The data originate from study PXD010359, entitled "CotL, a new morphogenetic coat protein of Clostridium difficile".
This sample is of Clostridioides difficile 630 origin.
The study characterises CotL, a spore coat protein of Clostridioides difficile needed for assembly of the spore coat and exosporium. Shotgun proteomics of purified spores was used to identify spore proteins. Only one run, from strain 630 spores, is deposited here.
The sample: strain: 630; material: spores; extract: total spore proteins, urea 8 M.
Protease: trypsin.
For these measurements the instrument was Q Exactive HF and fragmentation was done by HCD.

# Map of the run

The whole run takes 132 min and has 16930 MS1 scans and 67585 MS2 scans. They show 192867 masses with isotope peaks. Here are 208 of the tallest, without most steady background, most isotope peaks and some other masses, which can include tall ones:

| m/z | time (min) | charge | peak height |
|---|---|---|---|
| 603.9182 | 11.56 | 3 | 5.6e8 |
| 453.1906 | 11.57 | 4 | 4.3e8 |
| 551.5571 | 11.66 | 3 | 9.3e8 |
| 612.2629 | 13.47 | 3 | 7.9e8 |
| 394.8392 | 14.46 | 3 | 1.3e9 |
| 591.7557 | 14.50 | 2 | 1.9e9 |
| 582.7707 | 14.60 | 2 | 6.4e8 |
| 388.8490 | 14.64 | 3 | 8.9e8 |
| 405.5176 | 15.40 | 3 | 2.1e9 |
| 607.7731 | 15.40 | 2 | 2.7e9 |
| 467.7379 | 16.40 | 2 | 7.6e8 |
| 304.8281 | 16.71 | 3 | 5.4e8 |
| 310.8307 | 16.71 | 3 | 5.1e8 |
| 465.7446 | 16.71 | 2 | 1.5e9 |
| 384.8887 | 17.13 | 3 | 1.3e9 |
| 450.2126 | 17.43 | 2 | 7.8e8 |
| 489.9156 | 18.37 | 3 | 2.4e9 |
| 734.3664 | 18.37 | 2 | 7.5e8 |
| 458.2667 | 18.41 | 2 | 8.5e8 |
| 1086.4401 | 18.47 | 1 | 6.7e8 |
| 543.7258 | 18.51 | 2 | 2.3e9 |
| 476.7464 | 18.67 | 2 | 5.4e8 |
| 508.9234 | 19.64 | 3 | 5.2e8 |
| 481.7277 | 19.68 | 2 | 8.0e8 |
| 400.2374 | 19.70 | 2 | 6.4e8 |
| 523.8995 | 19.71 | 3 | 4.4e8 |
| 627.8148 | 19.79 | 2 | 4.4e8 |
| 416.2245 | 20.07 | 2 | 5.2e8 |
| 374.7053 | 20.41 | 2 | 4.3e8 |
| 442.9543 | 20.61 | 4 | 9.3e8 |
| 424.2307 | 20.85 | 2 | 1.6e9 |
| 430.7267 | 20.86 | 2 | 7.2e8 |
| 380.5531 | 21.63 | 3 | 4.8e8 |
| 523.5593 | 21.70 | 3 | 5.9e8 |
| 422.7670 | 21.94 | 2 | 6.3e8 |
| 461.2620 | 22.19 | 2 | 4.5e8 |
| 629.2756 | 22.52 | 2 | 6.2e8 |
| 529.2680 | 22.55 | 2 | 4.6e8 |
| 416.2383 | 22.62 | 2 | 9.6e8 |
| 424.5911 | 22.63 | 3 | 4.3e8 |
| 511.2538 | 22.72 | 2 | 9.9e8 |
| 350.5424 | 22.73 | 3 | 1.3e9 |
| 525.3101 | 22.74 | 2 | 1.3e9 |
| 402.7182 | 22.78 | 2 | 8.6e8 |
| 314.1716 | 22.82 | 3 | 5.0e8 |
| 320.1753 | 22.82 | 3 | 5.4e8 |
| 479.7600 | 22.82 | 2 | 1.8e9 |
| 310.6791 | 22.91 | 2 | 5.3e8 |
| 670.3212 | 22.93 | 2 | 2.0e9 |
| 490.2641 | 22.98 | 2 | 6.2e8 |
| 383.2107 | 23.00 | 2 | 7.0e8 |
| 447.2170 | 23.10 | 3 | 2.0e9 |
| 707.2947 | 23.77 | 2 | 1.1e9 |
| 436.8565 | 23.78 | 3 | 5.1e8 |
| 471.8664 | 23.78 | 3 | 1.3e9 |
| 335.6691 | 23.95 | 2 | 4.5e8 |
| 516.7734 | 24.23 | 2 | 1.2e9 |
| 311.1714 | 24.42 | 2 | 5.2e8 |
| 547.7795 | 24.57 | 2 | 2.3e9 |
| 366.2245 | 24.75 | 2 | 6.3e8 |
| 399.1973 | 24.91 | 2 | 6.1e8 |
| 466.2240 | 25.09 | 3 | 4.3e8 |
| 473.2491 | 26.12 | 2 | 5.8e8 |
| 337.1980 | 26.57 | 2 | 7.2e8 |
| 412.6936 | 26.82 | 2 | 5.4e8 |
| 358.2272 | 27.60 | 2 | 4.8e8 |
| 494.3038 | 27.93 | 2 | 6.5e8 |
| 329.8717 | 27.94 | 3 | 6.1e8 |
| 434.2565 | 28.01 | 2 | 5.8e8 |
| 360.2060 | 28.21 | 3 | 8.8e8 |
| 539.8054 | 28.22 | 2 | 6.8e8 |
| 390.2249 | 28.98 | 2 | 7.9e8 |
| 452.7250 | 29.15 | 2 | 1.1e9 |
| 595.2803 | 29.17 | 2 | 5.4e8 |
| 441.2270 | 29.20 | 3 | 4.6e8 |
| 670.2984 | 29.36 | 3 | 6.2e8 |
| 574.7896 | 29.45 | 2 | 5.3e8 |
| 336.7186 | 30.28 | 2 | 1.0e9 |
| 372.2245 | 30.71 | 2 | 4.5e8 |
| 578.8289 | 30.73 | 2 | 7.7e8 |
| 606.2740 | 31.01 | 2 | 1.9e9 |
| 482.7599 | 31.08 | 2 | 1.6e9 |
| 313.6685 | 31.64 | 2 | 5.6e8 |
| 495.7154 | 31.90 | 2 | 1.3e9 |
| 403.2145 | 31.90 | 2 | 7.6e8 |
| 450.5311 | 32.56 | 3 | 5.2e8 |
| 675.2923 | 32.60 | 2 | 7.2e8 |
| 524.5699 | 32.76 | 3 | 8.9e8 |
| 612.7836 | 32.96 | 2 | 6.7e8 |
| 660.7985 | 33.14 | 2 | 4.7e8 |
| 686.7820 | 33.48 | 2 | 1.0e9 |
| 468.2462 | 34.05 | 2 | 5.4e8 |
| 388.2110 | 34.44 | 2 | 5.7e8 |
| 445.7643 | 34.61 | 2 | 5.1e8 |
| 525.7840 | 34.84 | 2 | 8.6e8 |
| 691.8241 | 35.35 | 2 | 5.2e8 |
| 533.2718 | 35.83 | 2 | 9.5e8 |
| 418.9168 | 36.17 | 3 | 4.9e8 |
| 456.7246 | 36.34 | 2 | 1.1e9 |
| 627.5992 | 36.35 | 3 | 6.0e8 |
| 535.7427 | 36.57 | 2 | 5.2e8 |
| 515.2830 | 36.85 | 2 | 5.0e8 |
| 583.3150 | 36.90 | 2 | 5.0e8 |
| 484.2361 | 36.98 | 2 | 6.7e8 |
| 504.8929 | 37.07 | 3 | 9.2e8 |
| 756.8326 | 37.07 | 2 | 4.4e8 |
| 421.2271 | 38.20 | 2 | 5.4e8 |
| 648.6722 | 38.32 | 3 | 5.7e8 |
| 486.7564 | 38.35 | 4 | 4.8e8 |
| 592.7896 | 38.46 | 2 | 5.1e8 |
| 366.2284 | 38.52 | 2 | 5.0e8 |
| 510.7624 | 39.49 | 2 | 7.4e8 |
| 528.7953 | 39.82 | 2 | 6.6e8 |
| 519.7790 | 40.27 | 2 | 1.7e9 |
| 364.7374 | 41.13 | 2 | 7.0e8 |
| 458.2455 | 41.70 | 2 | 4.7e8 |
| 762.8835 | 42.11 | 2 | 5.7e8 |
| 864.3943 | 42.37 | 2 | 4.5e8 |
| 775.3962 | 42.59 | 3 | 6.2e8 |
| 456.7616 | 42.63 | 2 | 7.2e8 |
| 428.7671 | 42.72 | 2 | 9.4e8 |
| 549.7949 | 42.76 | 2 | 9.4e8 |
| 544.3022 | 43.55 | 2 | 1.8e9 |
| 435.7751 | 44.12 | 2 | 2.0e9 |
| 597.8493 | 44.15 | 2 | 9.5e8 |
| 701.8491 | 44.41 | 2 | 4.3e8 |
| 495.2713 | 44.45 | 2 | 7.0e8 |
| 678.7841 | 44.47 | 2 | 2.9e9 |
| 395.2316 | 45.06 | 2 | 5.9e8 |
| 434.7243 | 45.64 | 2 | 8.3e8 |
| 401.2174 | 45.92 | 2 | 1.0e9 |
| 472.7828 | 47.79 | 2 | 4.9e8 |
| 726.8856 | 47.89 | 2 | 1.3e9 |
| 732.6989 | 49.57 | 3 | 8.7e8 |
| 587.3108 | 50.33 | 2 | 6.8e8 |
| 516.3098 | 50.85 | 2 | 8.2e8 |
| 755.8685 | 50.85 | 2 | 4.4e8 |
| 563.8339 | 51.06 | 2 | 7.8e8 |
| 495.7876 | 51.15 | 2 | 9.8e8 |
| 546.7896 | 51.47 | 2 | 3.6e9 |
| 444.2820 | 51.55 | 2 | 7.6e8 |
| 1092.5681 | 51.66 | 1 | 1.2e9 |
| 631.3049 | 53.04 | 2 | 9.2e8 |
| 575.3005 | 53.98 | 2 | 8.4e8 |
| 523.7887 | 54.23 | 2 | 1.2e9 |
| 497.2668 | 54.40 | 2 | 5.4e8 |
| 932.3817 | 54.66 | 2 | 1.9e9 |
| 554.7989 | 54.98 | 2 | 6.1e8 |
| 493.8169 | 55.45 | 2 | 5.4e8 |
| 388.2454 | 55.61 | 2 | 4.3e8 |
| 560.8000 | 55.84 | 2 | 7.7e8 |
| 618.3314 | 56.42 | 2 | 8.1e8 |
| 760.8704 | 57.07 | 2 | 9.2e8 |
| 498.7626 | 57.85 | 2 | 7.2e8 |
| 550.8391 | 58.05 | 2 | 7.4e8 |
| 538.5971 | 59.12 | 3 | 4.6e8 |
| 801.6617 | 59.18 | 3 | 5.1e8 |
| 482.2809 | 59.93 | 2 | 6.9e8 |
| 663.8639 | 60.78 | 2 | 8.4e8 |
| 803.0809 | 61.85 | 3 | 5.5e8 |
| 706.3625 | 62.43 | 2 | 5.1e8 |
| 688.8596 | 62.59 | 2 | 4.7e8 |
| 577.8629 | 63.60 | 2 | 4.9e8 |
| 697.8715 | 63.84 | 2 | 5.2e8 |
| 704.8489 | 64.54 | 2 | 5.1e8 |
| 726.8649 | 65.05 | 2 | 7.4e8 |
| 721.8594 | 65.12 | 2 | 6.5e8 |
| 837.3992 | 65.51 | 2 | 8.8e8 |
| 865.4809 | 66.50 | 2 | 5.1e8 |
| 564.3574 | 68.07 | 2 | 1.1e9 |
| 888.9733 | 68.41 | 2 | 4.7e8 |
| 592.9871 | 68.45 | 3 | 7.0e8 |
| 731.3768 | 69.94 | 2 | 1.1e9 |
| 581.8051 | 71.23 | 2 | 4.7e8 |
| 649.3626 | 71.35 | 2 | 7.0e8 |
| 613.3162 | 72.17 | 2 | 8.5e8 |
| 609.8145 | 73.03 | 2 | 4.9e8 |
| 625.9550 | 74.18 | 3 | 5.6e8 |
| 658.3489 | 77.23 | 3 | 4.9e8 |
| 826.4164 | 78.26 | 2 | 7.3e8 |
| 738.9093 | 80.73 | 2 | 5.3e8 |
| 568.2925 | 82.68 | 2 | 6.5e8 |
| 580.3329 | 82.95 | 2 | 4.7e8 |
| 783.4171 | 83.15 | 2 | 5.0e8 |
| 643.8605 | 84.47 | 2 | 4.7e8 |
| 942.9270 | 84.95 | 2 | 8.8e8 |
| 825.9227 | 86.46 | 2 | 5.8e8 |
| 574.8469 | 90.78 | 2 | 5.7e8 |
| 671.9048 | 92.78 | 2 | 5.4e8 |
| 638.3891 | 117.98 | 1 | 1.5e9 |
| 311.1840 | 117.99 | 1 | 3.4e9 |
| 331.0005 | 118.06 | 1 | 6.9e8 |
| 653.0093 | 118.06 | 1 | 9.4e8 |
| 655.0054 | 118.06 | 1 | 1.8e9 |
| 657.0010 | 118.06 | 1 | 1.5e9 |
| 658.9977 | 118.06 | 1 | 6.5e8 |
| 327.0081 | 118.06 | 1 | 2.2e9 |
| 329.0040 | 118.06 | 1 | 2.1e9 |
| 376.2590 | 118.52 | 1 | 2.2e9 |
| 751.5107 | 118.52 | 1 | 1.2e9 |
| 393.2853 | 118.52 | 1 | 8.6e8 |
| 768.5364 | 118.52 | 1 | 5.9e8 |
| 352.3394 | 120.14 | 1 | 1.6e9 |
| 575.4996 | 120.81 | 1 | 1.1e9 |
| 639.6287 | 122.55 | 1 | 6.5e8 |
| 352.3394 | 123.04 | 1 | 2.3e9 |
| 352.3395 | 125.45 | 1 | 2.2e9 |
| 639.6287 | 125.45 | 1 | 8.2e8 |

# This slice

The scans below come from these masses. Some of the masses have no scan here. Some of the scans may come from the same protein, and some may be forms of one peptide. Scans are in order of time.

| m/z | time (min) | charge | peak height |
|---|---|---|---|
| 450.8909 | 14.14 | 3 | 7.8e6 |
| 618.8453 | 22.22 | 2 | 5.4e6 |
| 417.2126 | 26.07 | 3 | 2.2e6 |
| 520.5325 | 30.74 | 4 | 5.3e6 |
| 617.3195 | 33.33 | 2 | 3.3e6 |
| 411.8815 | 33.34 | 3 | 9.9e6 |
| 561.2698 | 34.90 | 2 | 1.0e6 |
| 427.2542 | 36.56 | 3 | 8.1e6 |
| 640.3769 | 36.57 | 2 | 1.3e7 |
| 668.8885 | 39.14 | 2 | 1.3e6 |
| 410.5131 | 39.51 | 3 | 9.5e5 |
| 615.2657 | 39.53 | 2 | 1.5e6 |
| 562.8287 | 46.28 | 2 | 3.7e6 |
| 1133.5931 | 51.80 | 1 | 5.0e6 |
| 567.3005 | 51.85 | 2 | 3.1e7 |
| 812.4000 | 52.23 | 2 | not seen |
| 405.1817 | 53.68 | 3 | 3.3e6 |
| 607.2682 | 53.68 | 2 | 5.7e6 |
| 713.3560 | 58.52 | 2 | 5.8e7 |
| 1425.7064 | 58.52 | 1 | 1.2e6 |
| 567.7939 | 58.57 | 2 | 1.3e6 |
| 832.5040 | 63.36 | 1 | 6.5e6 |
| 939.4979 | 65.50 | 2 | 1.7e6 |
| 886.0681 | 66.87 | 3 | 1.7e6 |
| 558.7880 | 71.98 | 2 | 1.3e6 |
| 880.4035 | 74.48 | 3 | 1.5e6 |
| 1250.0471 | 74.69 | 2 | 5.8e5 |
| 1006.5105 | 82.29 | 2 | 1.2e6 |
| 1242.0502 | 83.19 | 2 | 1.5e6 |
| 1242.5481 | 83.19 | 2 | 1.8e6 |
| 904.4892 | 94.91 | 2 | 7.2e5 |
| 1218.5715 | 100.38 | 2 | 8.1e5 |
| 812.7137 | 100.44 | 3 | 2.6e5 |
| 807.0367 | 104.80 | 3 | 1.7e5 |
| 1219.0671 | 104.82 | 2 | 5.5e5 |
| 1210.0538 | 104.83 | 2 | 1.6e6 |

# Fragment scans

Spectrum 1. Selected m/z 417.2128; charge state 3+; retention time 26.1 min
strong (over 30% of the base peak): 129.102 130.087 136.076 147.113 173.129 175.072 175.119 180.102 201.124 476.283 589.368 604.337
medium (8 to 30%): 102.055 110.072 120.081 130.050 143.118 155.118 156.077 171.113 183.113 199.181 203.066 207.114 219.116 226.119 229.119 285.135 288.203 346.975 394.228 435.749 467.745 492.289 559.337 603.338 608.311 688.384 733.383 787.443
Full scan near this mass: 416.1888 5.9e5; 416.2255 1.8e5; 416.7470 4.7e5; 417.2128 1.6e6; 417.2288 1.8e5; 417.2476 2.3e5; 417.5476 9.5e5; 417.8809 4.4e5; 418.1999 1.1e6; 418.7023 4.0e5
Fragment assignments: 147.113 y1+ +K, 559.337 y4+ +HFK, 688.384 y5+ +E, 787.443 y6+ +V, 394.228 y6++, 467.745 y7++ +M(+15.99), 203.066 b2+ +DS, 129.102 y1-H2O+, 130.087 y1-NH3+, 435.749 y7-CH4SO++, 175.072 a2+, 102.055 Imm-E, 110.072 Imm-H, 120.081 Imm-F
ID: DSLM(+15.99)VEHFKK
How sure: 99%
Source protein: phosphoserine phosphatase (CD630_03090, Q18D48)

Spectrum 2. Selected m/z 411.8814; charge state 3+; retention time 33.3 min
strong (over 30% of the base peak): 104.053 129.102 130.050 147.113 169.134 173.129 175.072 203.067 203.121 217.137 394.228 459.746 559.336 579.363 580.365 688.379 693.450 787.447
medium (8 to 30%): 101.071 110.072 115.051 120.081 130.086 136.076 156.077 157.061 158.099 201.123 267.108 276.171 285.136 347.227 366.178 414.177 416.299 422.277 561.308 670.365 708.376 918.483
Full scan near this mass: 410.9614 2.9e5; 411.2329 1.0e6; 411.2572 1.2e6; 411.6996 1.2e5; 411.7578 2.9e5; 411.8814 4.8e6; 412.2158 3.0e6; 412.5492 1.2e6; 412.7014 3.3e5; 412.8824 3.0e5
Relative to scan 1, this peptide measures about 15.99 Da lighter. Recurring here: scan 1's b2+, y1+, y4+, y5+, y6+ and y6++. Shifted by that mass, divided by the ion's charge: scan 1's y7++ to 459.746.
Fragment assignments: 147.113 y1+ +K, 422.277 y3+ +FK, 559.336 y4+ +H, 688.379 y5+ +E, 787.447 y6+ +V, 394.228 y6++, 918.483 y7+ +M, 459.746 y7++, 203.067 b2+ +DS, 129.102 y1-H2O+, 130.086 y1-NH3+, 670.365 y5-H2O+, 175.072 a2+, 173.129 internal-SL-CO, 201.123 internal-SL, 267.108 internal-EH, 276.171 internal-FK, 285.136 internal-HF, 366.178 internal-VEH, 414.177 internal-EHF, 104.053 Imm-M, 110.072 Imm-H, 120.081 Imm-F
ID: DSLMVEHFKK
How sure: 99%
Source protein: phosphoserine phosphatase (CD630_03090, Q18D48)

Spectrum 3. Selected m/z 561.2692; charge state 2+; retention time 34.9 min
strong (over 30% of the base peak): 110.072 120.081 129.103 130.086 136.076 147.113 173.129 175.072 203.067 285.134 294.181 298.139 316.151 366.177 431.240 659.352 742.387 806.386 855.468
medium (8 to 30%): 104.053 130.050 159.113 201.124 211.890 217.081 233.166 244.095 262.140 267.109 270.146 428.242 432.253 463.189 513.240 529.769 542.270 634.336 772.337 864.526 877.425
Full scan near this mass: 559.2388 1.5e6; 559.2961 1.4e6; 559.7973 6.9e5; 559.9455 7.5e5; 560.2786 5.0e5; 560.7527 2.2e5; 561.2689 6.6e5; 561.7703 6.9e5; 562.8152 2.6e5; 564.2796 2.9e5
Against scan 1, this peptide measures about 128.09 Da lighter. Recurring here: that scan's b2+ and y1+. Moved by the same mass: scan 1's y4+ to 431.240 (y3+ here), y6+ to 659.352 (y5+ here).
Fragment assignments: 147.113 y1+ +K, 294.181 y2+ +F, 431.240 y3+ +H, 659.352 y5+ +VE, 806.386 y6+ +M(+15.99), 203.067 b2+ +DS, 316.151 b3+ +L, 463.189 b4+ +M(+15.99), 129.103 y1-H2O+, 130.086 y1-NH3+, 542.270 y4-H2O+, 742.387 y6-CH4SO+, 855.468 y7-CH4SO+, 298.139 b3-H2O+, 175.072 a2+, 173.129 internal-SL-CO, 201.124 internal-SL, 267.109 internal-EH, 285.134 internal-HF, 366.177 internal-VEH, 104.053 Imm-M, 110.072 Imm-H, 120.081 Imm-F
ID: DSLM(+15.99)VEHFK
How sure: 99%
Source protein: phosphoserine phosphatase (CD630_03090, Q18D48)

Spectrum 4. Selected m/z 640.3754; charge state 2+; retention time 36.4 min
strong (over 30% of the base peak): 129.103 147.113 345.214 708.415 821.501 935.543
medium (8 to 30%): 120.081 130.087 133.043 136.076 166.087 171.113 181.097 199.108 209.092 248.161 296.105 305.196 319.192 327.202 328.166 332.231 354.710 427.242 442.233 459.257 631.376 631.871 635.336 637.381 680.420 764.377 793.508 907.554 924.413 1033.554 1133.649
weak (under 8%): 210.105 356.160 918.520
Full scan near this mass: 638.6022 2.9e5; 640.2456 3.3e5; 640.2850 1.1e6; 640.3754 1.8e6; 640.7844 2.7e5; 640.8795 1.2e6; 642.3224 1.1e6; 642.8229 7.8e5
Fragment assignments: 147.113 y1+ +K, 248.161 y2+ +T, 345.214 y3+ +P, 459.257 y4+ +N, 427.242 b4+, 637.381 b6+ +PI, 319.192 b6++, 708.415 b7+ +A, 354.710 b7++, 821.501 b8+ +I, 935.543 b9+ +N, 1133.649 b11+ +PT, 129.103 y1-H2O+, 130.087 y1-NH3+, 327.202 y3-H2O+, 442.233 y4-NH3+, 918.520 b9-NH3+, 680.420 a7+, 793.508 a8+, 907.554 a9+, 631.376 precursor-H2O++, 631.871 precursor-NH3++, 171.113 internal-PT-CO, 181.097 internal-PT-H2O, 199.108 internal-PT
ID: RVGNPIAINPTK
How sure: 99%
Source protein: phosphoserine phosphatase (CD630_03090, Q18D48)

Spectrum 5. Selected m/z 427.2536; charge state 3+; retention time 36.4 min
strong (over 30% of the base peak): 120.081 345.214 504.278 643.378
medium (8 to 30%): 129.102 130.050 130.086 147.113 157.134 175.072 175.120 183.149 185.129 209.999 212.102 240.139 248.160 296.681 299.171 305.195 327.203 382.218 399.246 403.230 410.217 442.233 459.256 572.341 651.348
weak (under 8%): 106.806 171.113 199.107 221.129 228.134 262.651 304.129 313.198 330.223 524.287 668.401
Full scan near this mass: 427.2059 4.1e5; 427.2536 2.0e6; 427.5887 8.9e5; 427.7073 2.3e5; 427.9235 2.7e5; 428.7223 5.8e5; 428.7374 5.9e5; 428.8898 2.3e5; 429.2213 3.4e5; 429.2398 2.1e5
Same neutral mass as scan 4, at another charge and at about the same time. Recurring here: scan 4's y1+, y2+, y3+ and y4+.
Fragment assignments: 147.113 y1+ +K, 248.160 y2+ +T, 345.214 y3+ +P, 459.256 y4+ +N, 572.341 y5+ +I, 643.378 y6+ +A, 313.198 b3+ +RVG, 262.651 b5++ +NP, 129.102 y1-H2O+, 130.086 y1-NH3+, 327.203 y3-H2O+, 442.233 y4-NH3+, 221.129 y4-H2O++, 504.278 y10-NH3++, 410.217 b4-NH3+, 157.134 internal-IA-CO, 171.113 internal-PT-CO, 185.129 internal-IA, 199.107 internal-PT, 212.102 internal-NP, 228.134 internal-IN, 299.171 internal-AIN
ID: RVGNPIAINPTK
How sure: 99%
Source protein: phosphoserine phosphatase (CD630_03090, Q18D48)

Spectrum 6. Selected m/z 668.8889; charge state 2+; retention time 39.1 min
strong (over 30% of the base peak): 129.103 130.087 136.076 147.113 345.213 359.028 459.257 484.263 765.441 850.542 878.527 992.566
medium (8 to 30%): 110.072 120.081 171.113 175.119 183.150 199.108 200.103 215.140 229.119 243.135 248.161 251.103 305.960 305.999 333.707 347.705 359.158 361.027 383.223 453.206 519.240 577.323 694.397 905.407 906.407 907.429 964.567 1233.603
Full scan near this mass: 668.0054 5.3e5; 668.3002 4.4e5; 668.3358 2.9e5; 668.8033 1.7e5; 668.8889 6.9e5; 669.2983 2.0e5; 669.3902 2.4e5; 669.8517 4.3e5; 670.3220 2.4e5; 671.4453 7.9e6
Fragment assignments: 147.113 y1+ +K, 248.161 y2+ +T, 345.213 y3+ +P, 459.257 y4+ +N, 484.263 b4+, 694.397 b6+ +PI, 347.705 b6++, 765.441 b7+ +A, 383.223 b7++, 878.527 b8+ +I, 992.566 b9+ +N, 129.103 y1-H2O+, 130.087 y1-NH3+, 964.567 a9+, 171.113 internal-PT-CO, 199.108 internal-PT
ID: (+57.02)-RVGNPIAINPTK
How sure: 45%
Could also be: something else, probability 55%
Source protein: phosphoserine phosphatase (CD630_03090, Q18D48), if the peptide is right

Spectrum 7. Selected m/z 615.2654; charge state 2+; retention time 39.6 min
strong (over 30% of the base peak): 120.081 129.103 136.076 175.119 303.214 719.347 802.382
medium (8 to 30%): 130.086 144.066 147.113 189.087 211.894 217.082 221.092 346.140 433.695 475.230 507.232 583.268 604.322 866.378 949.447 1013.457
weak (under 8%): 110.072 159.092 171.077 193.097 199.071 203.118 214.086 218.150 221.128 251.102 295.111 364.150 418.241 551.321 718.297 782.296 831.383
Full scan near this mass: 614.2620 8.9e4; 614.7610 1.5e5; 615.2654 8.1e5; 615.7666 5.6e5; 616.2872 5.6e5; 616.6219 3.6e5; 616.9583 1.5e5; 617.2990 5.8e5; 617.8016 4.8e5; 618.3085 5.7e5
Fragment assignments: 175.119 y1+ +R, 303.214 y2+ +K, 418.241 y3+ +D, 604.322 y4+ +W, 719.347 y5+ +D, 866.378 y6+ +M(+15.99), 433.695 y6++, 1013.457 y7+ +F, 507.232 y7++, 217.082 b2+ +DT, 364.150 b3+ +F, 802.382 y6-CH4SO+, 475.230 y7-CH4SO++, 199.071 b2-H2O+, 346.140 b3-H2O+, 189.087 a2+, 583.268 precursor-CH4SO++, 295.111 internal-FM(+15.99), 120.081 Imm-F, 159.092 Imm-W
ID: DTFM(+15.99)DWDKR
How sure: 99%
Source protein: phosphoserine phosphatase (CD630_03090, Q18D48)

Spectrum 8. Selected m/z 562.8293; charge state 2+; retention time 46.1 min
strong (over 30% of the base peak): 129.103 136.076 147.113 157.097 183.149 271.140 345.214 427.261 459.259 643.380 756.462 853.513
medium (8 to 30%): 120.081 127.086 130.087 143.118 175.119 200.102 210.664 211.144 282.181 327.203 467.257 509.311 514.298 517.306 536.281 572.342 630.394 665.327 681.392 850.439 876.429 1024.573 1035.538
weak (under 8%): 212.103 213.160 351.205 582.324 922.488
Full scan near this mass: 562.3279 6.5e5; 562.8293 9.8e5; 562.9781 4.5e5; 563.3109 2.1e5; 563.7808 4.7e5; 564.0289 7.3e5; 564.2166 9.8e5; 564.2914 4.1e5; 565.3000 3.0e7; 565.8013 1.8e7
Fragment assignments: 147.113 y1+ +K, 345.214 y3+ +PT, 459.259 y4+ +N, 572.342 y5+ +I, 643.380 y6+ +A, 756.462 y7+ +I, 853.513 y8+ +P, 427.261 y8++, 1024.573 y10+ +GN, 157.097 b2+ +VG, 271.140 b3+ +N, 130.087 y1-NH3+, 327.203 y3-H2O+, 129.103 a2+, 183.149 internal-PI-CO, 211.144 internal-PI, 212.103 internal-NP, 282.181 internal-PIA, 509.311 internal-PIAIN
ID: VGNPIAINPTK selected as M+1
How sure: 99%
Source protein: phosphoserine phosphatase (CD630_03090, Q18D48)

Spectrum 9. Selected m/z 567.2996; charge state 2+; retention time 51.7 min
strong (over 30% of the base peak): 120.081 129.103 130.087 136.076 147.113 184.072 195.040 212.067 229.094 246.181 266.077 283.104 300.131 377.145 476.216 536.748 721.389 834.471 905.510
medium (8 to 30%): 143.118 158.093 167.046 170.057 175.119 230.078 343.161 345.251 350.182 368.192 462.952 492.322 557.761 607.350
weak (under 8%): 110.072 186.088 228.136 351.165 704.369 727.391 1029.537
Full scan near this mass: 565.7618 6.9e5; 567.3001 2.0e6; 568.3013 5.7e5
Fragment assignments: 147.113 y1+ +K, 246.181 y2+ +V, 345.251 y3+ +V, 492.322 y4+ +F, 607.350 y5+ +D, 721.389 y6+ +N, 834.471 y7+ +I, 905.510 y8+ +A, 229.094 b2+ +NN, 300.131 b3+ +A, 129.103 y1-H2O+, 130.087 y1-NH3+, 704.369 y6-NH3+, 212.067 b2-NH3+, 283.104 b3-NH3+, 158.093 internal-NA-CO, 186.088 internal-NA, 228.136 internal-IN, 230.078 internal-ND, 343.161 internal-IND, 377.145 internal-NDF, 476.216 internal-NDFV, 120.081 Imm-F
ID: NNAINDFVVK
How sure: 99%
Source protein: phosphoserine phosphatase (CD630_03090, Q18D48)

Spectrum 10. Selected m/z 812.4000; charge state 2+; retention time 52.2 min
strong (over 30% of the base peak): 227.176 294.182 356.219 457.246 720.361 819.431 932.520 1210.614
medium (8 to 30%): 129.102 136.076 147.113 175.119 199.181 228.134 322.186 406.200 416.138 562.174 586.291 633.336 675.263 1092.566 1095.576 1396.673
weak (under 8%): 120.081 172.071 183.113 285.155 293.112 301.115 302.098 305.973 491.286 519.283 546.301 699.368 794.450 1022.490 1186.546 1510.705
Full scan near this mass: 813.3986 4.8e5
Fragment assignments: 175.119 y1+ +R, 546.301 y5+, 633.336 y6+ +S, 720.361 y7+ +S, 819.431 y8+ +V, 932.520 y9+ +I, 1095.576 y10+ +Y, 1210.614 y11+ +D, 1396.673 y13+ +GE, 1510.705 y14+ +N, 228.134 b2+ +IN, 285.155 b3+ +G, 675.263 b6-NH3+, 172.071 internal-NG, 301.115 internal-NGE, 302.098 internal-GED, 136.076 Imm-Y
ID: INGEDYIVSSGNSIR
How sure: 99%
Source protein: Transcriptional regulator, RmlC-type (CD630_03520, Q18D88)

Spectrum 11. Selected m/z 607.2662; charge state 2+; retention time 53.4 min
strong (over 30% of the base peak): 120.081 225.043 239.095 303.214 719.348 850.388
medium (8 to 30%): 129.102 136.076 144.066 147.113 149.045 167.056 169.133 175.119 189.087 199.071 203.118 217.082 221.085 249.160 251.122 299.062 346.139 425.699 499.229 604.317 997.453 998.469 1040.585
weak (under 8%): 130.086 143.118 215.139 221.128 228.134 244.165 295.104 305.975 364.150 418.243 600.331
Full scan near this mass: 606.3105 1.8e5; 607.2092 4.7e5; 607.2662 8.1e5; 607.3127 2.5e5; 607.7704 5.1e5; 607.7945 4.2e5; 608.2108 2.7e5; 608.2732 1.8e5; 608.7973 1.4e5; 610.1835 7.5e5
Against scan 7, the neutral mass is about 16.00 Da lighter. Recurring here: scan 7's b2+, b3+, y1+, y2+, y3+, y4+ and y5+. Moved by the same mass, divided by the ion's charge: scan 7's y6+ to 850.388, y6++ to 425.699, y7+ to 997.453, y7++ to 499.229.
Fragment assignments: 175.119 y1+ +R, 303.214 y2+ +K, 418.243 y3+ +D, 604.317 y4+ +W, 719.348 y5+ +D, 850.388 y6+ +M, 425.699 y6++, 997.453 y7+ +F, 499.229 y7++, 217.082 b2+ +DT, 364.150 b3+ +F, 199.071 b2-H2O+, 346.139 b3-H2O+, 189.087 a2+, 120.081 Imm-F
ID: DTFMDWDKR
How sure: 99%
Source protein: phosphoserine phosphatase (CD630_03090, Q18D48)

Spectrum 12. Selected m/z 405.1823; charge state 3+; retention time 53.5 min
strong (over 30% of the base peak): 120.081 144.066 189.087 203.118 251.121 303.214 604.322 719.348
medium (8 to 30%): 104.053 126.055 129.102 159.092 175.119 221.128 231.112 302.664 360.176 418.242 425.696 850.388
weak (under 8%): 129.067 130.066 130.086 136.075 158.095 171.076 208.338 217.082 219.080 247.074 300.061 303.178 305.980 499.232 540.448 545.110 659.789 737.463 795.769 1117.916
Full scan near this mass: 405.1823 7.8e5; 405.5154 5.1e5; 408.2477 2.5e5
Same neutral mass as scan 11, in a different charge state and at about the same time. Recurring here: that scan's y1+, y2+, y3+, y4+, y5+, y6+, y6++ and y7++.
Fragment assignments: 175.119 y1+ +R, 303.214 y2+ +K, 418.242 y3+ +D, 604.322 y4+ +W, 302.664 y4++, 719.348 y5+ +D, 360.176 y5++, 850.388 y6+ +M, 425.696 y6++, 499.232 y7++ +F, 217.082 b2+ +DT, 189.087 a2+, 219.080 internal-MD-CO, 247.074 internal-MD, 104.053 Imm-M, 120.081 Imm-F, 159.092 Imm-W
ID: DTFMDWDKR
How sure: 99%
Source protein: phosphoserine phosphatase (CD630_03090, Q18D48)

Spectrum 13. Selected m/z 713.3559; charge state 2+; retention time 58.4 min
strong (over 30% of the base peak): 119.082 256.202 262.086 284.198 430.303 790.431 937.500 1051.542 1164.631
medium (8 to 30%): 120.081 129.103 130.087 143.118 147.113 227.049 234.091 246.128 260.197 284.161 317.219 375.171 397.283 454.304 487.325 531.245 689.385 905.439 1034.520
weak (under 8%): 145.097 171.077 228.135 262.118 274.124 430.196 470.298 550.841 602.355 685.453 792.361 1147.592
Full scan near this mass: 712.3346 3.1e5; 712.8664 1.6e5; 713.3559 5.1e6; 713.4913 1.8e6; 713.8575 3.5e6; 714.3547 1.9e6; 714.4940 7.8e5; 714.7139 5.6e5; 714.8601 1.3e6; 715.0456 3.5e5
Fragment assignments: 147.113 y1+ +K, 260.197 y2+ +I, 487.325 y4+ +QV, 602.355 y5+ +D, 689.385 y6+ +S, 790.431 y7+ +T, 937.500 y8+ +F, 1051.542 y9+ +N, 1164.631 y10+ +I, 262.086 b2+ +TC(+57.02), 375.171 b3+ +I, 129.103 y1-H2O+, 130.087 y1-NH3+, 470.298 y4-NH3+, 1034.520 y9-NH3+, 1147.592 y10-NH3+, 234.091 a2+, 228.135 internal-IN, 246.128 internal-C(+57.02)I-CO, 262.118 internal-NF, 274.124 internal-C(+57.02)I, 430.196 internal-SDQV, 120.081 Imm-F
ID: TC(+57.02)INFTSDQVIK
How sure: 99%
Source protein: phosphoserine phosphatase (CD630_03090, Q18D48)

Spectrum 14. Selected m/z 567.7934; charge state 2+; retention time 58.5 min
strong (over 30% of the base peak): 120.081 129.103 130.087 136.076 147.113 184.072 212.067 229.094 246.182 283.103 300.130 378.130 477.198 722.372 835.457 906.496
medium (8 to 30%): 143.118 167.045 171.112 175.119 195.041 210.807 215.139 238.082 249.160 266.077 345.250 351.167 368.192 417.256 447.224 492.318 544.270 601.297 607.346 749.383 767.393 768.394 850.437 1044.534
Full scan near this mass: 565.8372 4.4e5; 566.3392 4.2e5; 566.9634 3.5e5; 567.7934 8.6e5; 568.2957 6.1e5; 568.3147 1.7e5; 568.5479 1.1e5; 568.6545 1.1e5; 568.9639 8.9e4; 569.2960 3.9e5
Against scan 9, the neutral mass is about 0.99 Da heavier. Recurring here: scan 9's b2+, b3+, y1+, y2+, y3+, y4+ and y5+. Moved by the same mass: scan 9's y6+ to 722.372, y7+ to 835.457, y8+ to 906.496.
Fragment assignments: 147.113 y1+ +K, 246.182 y2+ +V, 345.250 y3+ +V, 492.318 y4+ +F, 607.346 y5+ +D, 722.372 y6+ +N(+0.98), 835.457 y7+ +I, 906.496 y8+ +A, 229.094 b2+ +NN, 300.130 b3+ +A, 129.103 y1-H2O+, 130.087 y1-NH3+, 212.067 b2-NH3+, 283.103 b3-NH3+, 378.130 internal-N(+0.98)DF, 477.198 internal-N(+0.98)DFV, 120.081 Imm-F
ID: NNAIN(+0.98)DFVVK
How sure: 99%
Source protein: phosphoserine phosphatase (CD630_03090, Q18D48)

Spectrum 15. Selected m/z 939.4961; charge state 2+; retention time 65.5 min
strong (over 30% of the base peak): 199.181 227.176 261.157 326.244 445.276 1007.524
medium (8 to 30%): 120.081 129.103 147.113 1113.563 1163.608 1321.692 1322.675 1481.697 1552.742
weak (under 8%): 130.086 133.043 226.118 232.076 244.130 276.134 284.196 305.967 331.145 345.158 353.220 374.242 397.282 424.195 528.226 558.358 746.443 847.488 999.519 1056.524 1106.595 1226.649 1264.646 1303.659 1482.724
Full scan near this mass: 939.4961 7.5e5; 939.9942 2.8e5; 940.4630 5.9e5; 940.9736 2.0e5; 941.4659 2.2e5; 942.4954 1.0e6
Fragment assignments: 147.113 y1+ +K, 261.157 y2+ +N, 374.242 y3+ +I, 445.276 y4+ +A, 558.358 y5+ +I, 746.443 y7+ +ST, 847.488 y8+ +T, 1007.524 y9+ +C(+57.02), 1106.595 y10+ +V, 1163.608 y11+ +G, 1264.646 y12+ +T, 1321.692 y13+ +G, 1481.697 y14+ +C(+57.02), 1552.742 y15+ +A, 227.176 b2+ +IL, 326.244 b3+ +V, 397.282 b4+ +A, 129.103 y1-H2O+, 130.086 y1-NH3+, 244.130 y2-NH3+, 1303.659 y13-H2O+, 199.181 a2+, 232.076 internal-AC(+57.02), 284.196 internal-LVA, 331.145 internal-VAC(+57.02), 133.043 Imm-C(cam)
ID: ILVAC(+57.02)GTGVC(+57.02)TSTIAINK
How sure: 99%
Source protein: PTS system, galactitol-specific IIB component (CD630_00420, Q18CC5)

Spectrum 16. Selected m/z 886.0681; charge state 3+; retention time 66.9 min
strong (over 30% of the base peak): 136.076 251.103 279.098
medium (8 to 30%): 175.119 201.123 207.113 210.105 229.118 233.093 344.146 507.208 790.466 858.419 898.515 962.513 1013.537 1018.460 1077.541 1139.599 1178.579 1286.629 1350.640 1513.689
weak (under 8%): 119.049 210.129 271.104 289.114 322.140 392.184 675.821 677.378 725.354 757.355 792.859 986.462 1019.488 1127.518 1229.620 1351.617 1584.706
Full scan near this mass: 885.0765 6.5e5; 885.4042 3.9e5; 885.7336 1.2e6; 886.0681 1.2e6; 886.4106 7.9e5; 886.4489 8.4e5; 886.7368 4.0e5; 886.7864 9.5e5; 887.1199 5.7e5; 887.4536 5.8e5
Fragment assignments: 175.119 y1+ +R, 677.378 y5+, 790.466 y6+ +I, 962.513 y8+ +GD, 1077.541 y9+ +N(+0.98), 1178.579 y10+ +T, 1350.640 y12+ +GD, 675.821 y12++, 1513.689 y13+ +Y, 757.355 y13++, 1584.706 y14+ +A, 792.859 y14++, 1018.460 y18++, 279.098 b2+ +YD, 392.184 b3+ +L, 507.208 b4+ +D, 898.515 y8-CH4SO+, 1013.537 y9-CH4SO+, 1229.620 y11-CH4SO+, 1286.629 y12-CH4SO+, 725.354 y13-CH4SO++, 986.462 y18-CH4SO++, 251.103 a2+, 201.123 internal-LS, 229.118 internal-DL, 271.104 internal-SNS-H2O, 289.114 internal-SNS, 322.140 internal-SYA, 344.146 internal-DLD, 136.076 Imm-Y
ID: YDLDLSNSYAYGDTN(+0.98)GDINM(+15.99)LKR selected as M+1
How sure: 90%
Source protein: phosphoserine phosphatase (CD630_03090, Q18D48)

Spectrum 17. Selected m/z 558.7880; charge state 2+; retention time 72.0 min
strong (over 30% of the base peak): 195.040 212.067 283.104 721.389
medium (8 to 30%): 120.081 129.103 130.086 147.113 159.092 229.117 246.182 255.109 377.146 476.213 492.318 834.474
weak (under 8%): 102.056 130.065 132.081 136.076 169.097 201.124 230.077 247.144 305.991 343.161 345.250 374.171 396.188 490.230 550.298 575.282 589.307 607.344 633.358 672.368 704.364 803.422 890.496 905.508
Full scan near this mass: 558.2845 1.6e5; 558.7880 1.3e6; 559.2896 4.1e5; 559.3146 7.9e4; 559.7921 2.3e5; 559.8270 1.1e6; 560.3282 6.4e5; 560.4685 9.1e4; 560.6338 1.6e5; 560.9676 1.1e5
Fragment assignments: 147.113 y1+ +K, 246.182 y2+ +V, 345.250 y3+ +V, 492.318 y4+ +F, 607.344 y5+ +D, 721.389 y6+ +N, 834.474 y7+ +I, 905.508 y8+ +A, 212.067 b2+ +N(-17.03)N, 283.104 b3+ +A, 396.188 b4+ +I, 129.103 y1-H2O+, 130.086 y1-NH3+, 704.364 y6-NH3+, 195.040 b2-NH3+, 255.109 a3+, 230.077 internal-ND, 247.144 internal-FV, 343.161 internal-IND, 377.146 internal-NDF, 476.213 internal-NDFV, 490.230 internal-INDF, 120.081 Imm-F
ID: N(-17.03)NAINDFVVK
How sure: 35%
Could also be: NN(-17.03)AINDFVVK, probability 35%; something else, probability 30%
The doubt is over which residue is modified.
Source protein: phosphoserine phosphatase (CD630_03090, Q18D48), if the peptide is right

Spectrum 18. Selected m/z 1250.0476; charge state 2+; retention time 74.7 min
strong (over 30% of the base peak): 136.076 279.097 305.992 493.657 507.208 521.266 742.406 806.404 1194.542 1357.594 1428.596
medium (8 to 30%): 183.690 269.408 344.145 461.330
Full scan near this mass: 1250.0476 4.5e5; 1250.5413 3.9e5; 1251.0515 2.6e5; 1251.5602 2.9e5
Fragment assignments: 806.404 y7+, 1194.542 y11+, 1357.594 y12+ +Y, 279.097 b2+ +YD, 507.208 b4+ +LD, 742.406 y7-CH4SO+, 344.145 internal-DLD, 136.076 Imm-Y
ID: YDLDLSNSYAYGDTN(+0.98)GDINM(+15.99)LK
How sure: 80%
Could also be: something else, probability 20%
Source protein: phosphoserine phosphatase (CD630_03090, Q18D48), if the peptide is right

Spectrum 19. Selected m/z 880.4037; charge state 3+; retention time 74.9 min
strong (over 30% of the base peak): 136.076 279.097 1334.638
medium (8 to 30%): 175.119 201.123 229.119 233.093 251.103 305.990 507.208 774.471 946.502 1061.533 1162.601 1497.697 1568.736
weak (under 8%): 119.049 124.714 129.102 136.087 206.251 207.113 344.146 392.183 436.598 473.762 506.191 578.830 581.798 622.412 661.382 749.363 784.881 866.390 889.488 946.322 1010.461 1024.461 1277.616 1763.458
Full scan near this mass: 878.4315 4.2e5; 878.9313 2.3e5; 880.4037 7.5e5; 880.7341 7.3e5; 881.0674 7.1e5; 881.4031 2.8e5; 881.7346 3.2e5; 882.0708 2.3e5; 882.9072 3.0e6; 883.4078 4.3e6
Fragment assignments: 175.119 y1+ +R, 661.382 y5+, 774.471 y6+ +I, 889.488 y7+ +D, 946.502 y8+ +G, 473.762 y8++, 1061.533 y9+ +N(+0.98), 1162.601 y10+ +T, 581.798 y10++, 1277.616 y11+ +D, 1334.638 y12+ +G, 1497.697 y13+ +Y, 749.363 y13++, 1568.736 y14+ +A, 784.881 y14++, 866.390 y15++ +Y, 1010.461 y18++ +SNS, 279.097 b2+ +YD, 392.183 b3+ +L, 507.208 b4+ +D, 251.103 a2+, 201.123 internal-LS, 229.119 internal-DL, 344.146 internal-DLD, 136.076 Imm-Y
ID: YDLDLSNSYAYGDTN(+0.98)GDINMLKR
How sure: 99%
Source protein: phosphoserine phosphatase (CD630_03090, Q18D48)

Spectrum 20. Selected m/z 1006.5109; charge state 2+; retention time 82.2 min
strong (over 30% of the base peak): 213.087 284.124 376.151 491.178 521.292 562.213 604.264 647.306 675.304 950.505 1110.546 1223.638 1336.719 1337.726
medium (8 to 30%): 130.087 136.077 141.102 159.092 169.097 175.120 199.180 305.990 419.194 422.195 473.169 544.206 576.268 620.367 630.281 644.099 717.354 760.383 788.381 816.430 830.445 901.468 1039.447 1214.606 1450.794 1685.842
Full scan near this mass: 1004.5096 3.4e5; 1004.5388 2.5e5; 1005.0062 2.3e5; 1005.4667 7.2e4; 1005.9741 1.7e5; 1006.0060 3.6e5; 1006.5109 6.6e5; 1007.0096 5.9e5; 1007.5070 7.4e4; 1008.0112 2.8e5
Fragment assignments: 521.292 y5+, 620.367 y6+ +V, 950.505 y9+ +TTQ, 1110.546 y10+ +C(+57.02), 1223.638 y11+ +I, 1336.719 y12+ +I, 169.097 b2+ +AP, 284.124 b3+ +D, 562.213 b5+ +YD, 675.304 b6+ +L, 788.381 b7+ +I, 901.468 b8+ +I, 130.087 y1-NH3+, 544.206 b5-H2O+, 141.102 a2+, 647.306 a6+, 760.383 a7+, 213.087 internal-PD, 376.151 internal-PDY, 491.178 internal-PDYD, 604.264 internal-PDYDL, 136.077 Imm-Y, 1337.726 y12+ isotope
ID: APDYDLIIC(+57.02)TTQVSSSIK selected as M+1
How sure: 99%
Source protein: PTS system, galactitol-specific IIB component (CD630_00420, Q18CC5)

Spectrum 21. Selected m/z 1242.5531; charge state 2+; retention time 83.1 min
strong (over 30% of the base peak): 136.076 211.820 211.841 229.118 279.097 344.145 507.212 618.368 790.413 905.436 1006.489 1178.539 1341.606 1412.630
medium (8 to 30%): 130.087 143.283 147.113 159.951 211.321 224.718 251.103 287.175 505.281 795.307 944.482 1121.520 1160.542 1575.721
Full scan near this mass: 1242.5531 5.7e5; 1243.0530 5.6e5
Fragment assignments: 147.113 y1+ +K, 505.281 y4+ +NML, 618.368 y5+ +I, 790.413 y7+ +GD, 905.436 y8+ +N(+0.98), 1006.489 y9+ +T, 1121.520 y10+ +D, 1178.539 y11+ +G, 1341.606 y12+ +Y, 1412.630 y13+ +A, 1575.721 y14+ +Y, 279.097 b2+ +YD, 507.212 b4+ +LD, 130.087 y1-NH3+, 1160.542 y11-H2O+, 251.103 a2+, 229.118 internal-DL, 344.145 internal-DLD, 136.076 Imm-Y
ID: YDLDLSNSYAYGDTN(+0.98)GDINMLK selected as M+1
How sure: 90%
Source protein: phosphoserine phosphatase (CD630_03090, Q18D48)

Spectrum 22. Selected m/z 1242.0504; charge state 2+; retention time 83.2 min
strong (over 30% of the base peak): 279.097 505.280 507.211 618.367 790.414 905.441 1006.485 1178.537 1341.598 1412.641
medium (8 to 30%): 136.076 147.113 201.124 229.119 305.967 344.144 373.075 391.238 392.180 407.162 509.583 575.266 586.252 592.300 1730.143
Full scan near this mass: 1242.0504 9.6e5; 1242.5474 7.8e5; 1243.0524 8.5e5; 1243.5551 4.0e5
Relative to scan 19, the neutral mass is about 156.10 Da lighter. Recurring here: scan 19's b2+, b3+ and b4+. Moved by the same mass: that scan's y5+ to 505.280 (y4+ here), y6+ to 618.367 (y5+ here), y8+ to 790.414 (y7+ here), y9+ to 905.441 (y8+ here), y10+ to 1006.485 (y9+ here).
Fragment assignments: 147.113 y1+ +K, 391.238 y3+ +ML, 505.280 y4+ +N, 618.367 y5+ +I, 790.414 y7+ +GD, 905.441 y8+ +N(+0.98), 1006.485 y9+ +T, 1178.537 y11+ +GD, 1341.598 y12+ +Y, 1412.641 y13+ +A, 279.097 b2+ +YD, 392.180 b3+ +L, 507.211 b4+ +D, 201.124 internal-LS, 229.119 internal-DL, 344.144 internal-DLD, 136.076 Imm-Y
ID: YDLDLSNSYAYGDTN(+0.98)GDINMLK
How sure: 99%
Source protein: phosphoserine phosphatase (CD630_03090, Q18D48)

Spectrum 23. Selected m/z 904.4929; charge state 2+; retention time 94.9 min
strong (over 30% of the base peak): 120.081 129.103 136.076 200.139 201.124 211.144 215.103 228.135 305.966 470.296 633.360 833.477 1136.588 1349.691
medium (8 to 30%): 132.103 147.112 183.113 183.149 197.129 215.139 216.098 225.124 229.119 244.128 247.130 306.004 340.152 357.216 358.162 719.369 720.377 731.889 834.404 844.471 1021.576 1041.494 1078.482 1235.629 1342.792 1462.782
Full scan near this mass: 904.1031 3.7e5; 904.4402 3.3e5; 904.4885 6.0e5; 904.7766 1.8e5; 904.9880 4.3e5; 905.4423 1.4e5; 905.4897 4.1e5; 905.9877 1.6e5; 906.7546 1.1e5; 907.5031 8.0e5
Fragment assignments: 132.103 y1+ +I, 247.130 y2+ +D, 244.128 b2+ +KD, 357.216 b3+ +I, 470.296 b4+ +I, 633.360 b5+ +Y, 833.477 b7+ +SL, 1021.576 b9+ +ST, 1136.588 b10+ +D, 1235.629 b11+ +V, 1349.691 b12+ +N, 1462.782 b13+ +I, 731.889 b13++, 229.119 y2-H2O+, 183.113 internal-SL-H2O, 200.139 internal-NI-CO, 201.124 internal-SL, 215.103 internal-DV, 228.135 internal-NI, 136.076 Imm-Y
ID: KDIIYSLSTDVNIVDI
How sure: 90%
Source protein: phosphoserine phosphatase (CD630_03090, Q18D48)

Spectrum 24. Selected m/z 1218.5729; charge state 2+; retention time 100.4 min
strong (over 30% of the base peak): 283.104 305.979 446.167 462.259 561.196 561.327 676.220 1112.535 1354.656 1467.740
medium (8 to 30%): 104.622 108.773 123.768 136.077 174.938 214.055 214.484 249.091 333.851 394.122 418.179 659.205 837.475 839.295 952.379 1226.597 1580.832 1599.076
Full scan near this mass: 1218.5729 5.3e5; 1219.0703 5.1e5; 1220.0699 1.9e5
Fragment assignments: 462.259 y4+, 561.327 y5+ +V, 837.475 y7+ +LY, 1112.535 y9+ +C(+57.02)D, 1354.656 y11+ +EI, 1467.740 y12+ +L, 1580.832 y13+ +L, 283.104 b3-NH3+, 446.167 b4-NH3+, 561.196 b5-NH3+, 676.220 b6-NH3+, 839.295 b7-NH3+, 952.379 b8-NH3+, 136.077 Imm-Y
ID: QGNYDDYLLEIC(+57.02)DLYVDSLK
How sure: 90%
Source protein: phosphoserine phosphatase (CD630_03090, Q18D48)

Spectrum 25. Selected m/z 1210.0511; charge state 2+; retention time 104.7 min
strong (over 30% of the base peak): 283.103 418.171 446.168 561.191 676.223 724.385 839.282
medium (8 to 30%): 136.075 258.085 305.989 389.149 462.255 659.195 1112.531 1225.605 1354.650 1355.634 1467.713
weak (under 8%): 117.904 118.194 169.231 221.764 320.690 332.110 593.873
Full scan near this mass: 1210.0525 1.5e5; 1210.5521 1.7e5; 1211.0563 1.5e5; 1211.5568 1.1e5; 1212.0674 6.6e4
Relative to scan 24, the neutral mass is about 17.04 Da lighter. Recurring here: scan 24's y4+, y9+ and y11+.
Fragment assignments: 462.255 y4+, 724.385 y6+ +YV, 1112.531 y9+ +C(+57.02)DL, 1225.605 y10+ +I, 1354.650 y11+ +E, 283.103 b3+ +(-17.03)-QGN, 446.168 b4+ +Y, 561.191 b5+ +D, 676.223 b6+ +D, 839.282 b7+ +Y, 659.195 b6-NH3+, 418.171 a4+, 389.149 internal-IC(+57.02)D, 136.075 Imm-Y
ID: (-17.03)-QGNYDDYLLEIC(+57.02)DLYVDSLK
How sure: 99%
Source protein: phosphoserine phosphatase (CD630_03090, Q18D48)

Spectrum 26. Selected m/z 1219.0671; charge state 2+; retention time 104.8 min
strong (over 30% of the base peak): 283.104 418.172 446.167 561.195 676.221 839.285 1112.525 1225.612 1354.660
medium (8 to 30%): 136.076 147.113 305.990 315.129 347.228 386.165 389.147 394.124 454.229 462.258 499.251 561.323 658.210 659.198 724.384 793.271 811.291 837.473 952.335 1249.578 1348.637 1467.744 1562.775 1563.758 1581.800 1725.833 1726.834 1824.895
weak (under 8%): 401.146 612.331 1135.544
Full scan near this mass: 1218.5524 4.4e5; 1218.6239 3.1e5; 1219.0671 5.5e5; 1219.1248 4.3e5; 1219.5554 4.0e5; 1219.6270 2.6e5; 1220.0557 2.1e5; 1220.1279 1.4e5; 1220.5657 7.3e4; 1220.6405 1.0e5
Fragment assignments: 147.113 y1+ +K, 347.228 y3+ +SL, 462.258 y4+ +D, 561.323 y5+ +V, 724.384 y6+ +Y, 837.473 y7+ +L, 1112.525 y9+ +C(+57.02)D, 1225.612 y10+ +I, 1354.660 y11+ +E, 1467.744 y12+ +L, 1726.834 y14-NH3+, 283.104 b3-NH3+, 446.167 b4-NH3+, 561.195 b5-NH3+, 676.221 b6-NH3+, 839.285 b7-NH3+, 389.147 internal-IC(+57.02)D, 394.124 internal-YDD, 136.076 Imm-Y
ID: QGNYDDYLLEIC(+57.02)DLYVDSLK selected as M+1
How sure: 98%
Source protein: phosphoserine phosphatase (CD630_03090, Q18D48)

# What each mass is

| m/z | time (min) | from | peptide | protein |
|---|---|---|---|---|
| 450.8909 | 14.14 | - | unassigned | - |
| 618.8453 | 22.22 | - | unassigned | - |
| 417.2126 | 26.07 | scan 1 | DSLM(+15.99)VEHFKK | phosphoserine phosphatase (Q18D48) |
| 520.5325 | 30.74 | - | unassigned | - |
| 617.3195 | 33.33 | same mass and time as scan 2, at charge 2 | DSLMVEHFKK | phosphoserine phosphatase (Q18D48) |
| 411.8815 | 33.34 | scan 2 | DSLMVEHFKK | phosphoserine phosphatase (Q18D48) |
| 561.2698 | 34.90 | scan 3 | DSLM(+15.99)VEHFK | phosphoserine phosphatase (Q18D48) |
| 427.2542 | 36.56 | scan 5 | RVGNPIAINPTK | phosphoserine phosphatase (Q18D48) |
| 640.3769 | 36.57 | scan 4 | RVGNPIAINPTK | phosphoserine phosphatase (Q18D48) |
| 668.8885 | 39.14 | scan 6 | (+57.02)-RVGNPIAINPTK (only a guess) | phosphoserine phosphatase (Q18D48), if the peptide is right |
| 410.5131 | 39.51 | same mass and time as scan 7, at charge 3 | DTFM(+15.99)DWDKR | phosphoserine phosphatase (Q18D48) |
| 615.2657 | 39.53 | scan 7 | DTFM(+15.99)DWDKR | phosphoserine phosphatase (Q18D48) |
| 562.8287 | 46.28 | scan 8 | VGNPIAINPTK selected as M+1 | phosphoserine phosphatase (Q18D48) |
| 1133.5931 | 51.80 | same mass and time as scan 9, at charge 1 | NNAINDFVVK | phosphoserine phosphatase (Q18D48) |
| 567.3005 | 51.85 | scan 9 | NNAINDFVVK | phosphoserine phosphatase (Q18D48) |
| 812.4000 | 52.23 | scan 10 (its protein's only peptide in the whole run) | INGEDYIVSSGNSIR | Transcriptional regulator, RmlC-type (Q18D88) (rests on one peptide) |
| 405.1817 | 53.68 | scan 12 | DTFMDWDKR | phosphoserine phosphatase (Q18D48) |
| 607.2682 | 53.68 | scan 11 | DTFMDWDKR | phosphoserine phosphatase (Q18D48) |
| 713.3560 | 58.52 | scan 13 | TC(+57.02)INFTSDQVIK | phosphoserine phosphatase (Q18D48) |
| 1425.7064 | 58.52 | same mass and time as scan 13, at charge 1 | TC(+57.02)INFTSDQVIK | phosphoserine phosphatase (Q18D48) |
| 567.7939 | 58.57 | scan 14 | NNAIN(+0.98)DFVVK | phosphoserine phosphatase (Q18D48) |
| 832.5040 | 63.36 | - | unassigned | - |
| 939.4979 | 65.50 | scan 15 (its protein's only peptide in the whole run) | ILVAC(+57.02)GTGVC(+57.02)TSTIAINK | PTS system, galactitol-specific IIB component (Q18CC5) (rests on one peptide) |
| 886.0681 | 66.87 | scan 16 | YDLDLSNSYAYGDTN(+0.98)GDINM(+15.99)LKR selected as M+1 | phosphoserine phosphatase (Q18D48) |
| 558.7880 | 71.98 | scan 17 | N(-17.03)NAINDFVVK (only a guess) | phosphoserine phosphatase (Q18D48), if the peptide is right |
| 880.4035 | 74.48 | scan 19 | YDLDLSNSYAYGDTN(+0.98)GDINMLKR | phosphoserine phosphatase (Q18D48) |
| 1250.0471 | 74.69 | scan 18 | YDLDLSNSYAYGDTN(+0.98)GDINM(+15.99)LK (uncertain) | phosphoserine phosphatase (Q18D48), if the peptide is right |
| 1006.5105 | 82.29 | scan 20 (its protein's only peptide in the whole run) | APDYDLIIC(+57.02)TTQVSSSIK selected as M+1 | PTS system, galactitol-specific IIB component (Q18CC5) (rests on one peptide) |
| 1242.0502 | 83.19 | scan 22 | YDLDLSNSYAYGDTN(+0.98)GDINMLK | phosphoserine phosphatase (Q18D48) |
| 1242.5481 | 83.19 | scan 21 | YDLDLSNSYAYGDTN(+0.98)GDINMLK selected as M+1 | phosphoserine phosphatase (Q18D48) |
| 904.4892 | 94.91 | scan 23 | KDIIYSLSTDVNIVDI | phosphoserine phosphatase (Q18D48) |
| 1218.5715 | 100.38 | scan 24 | QGNYDDYLLEIC(+57.02)DLYVDSLK | phosphoserine phosphatase (Q18D48) |
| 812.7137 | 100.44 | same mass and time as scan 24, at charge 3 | QGNYDDYLLEIC(+57.02)DLYVDSLK | phosphoserine phosphatase (Q18D48) |
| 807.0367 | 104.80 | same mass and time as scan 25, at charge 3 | (-17.03)-QGNYDDYLLEIC(+57.02)DLYVDSLK | phosphoserine phosphatase (Q18D48) |
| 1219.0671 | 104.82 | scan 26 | QGNYDDYLLEIC(+57.02)DLYVDSLK selected as M+1 | phosphoserine phosphatase (Q18D48) |
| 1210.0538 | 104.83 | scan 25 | (-17.03)-QGNYDDYLLEIC(+57.02)DLYVDSLK | phosphoserine phosphatase (Q18D48) |

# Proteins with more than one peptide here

- Scans 1, 2, 3, 4, 5, 7, 8, 9, 11, 12, 13, 14, 16, 19, 21, 22, 23, 24, 25 and 26: 11 peptides of phosphoserine phosphatase (CD630_03090, Q18D48). These scans cover residues 17-26, 44-72, 77-88, 161-204 and 227-242 of its 242 residues. Scans 6, 17 and 18 may belong here too.
- Scans 15 and 20: 2 peptides of PTS system, galactitol-specific IIB component (CD630_00420, Q18CC5). These scans cover residues 10-27 and 55-72 of its 100 residues.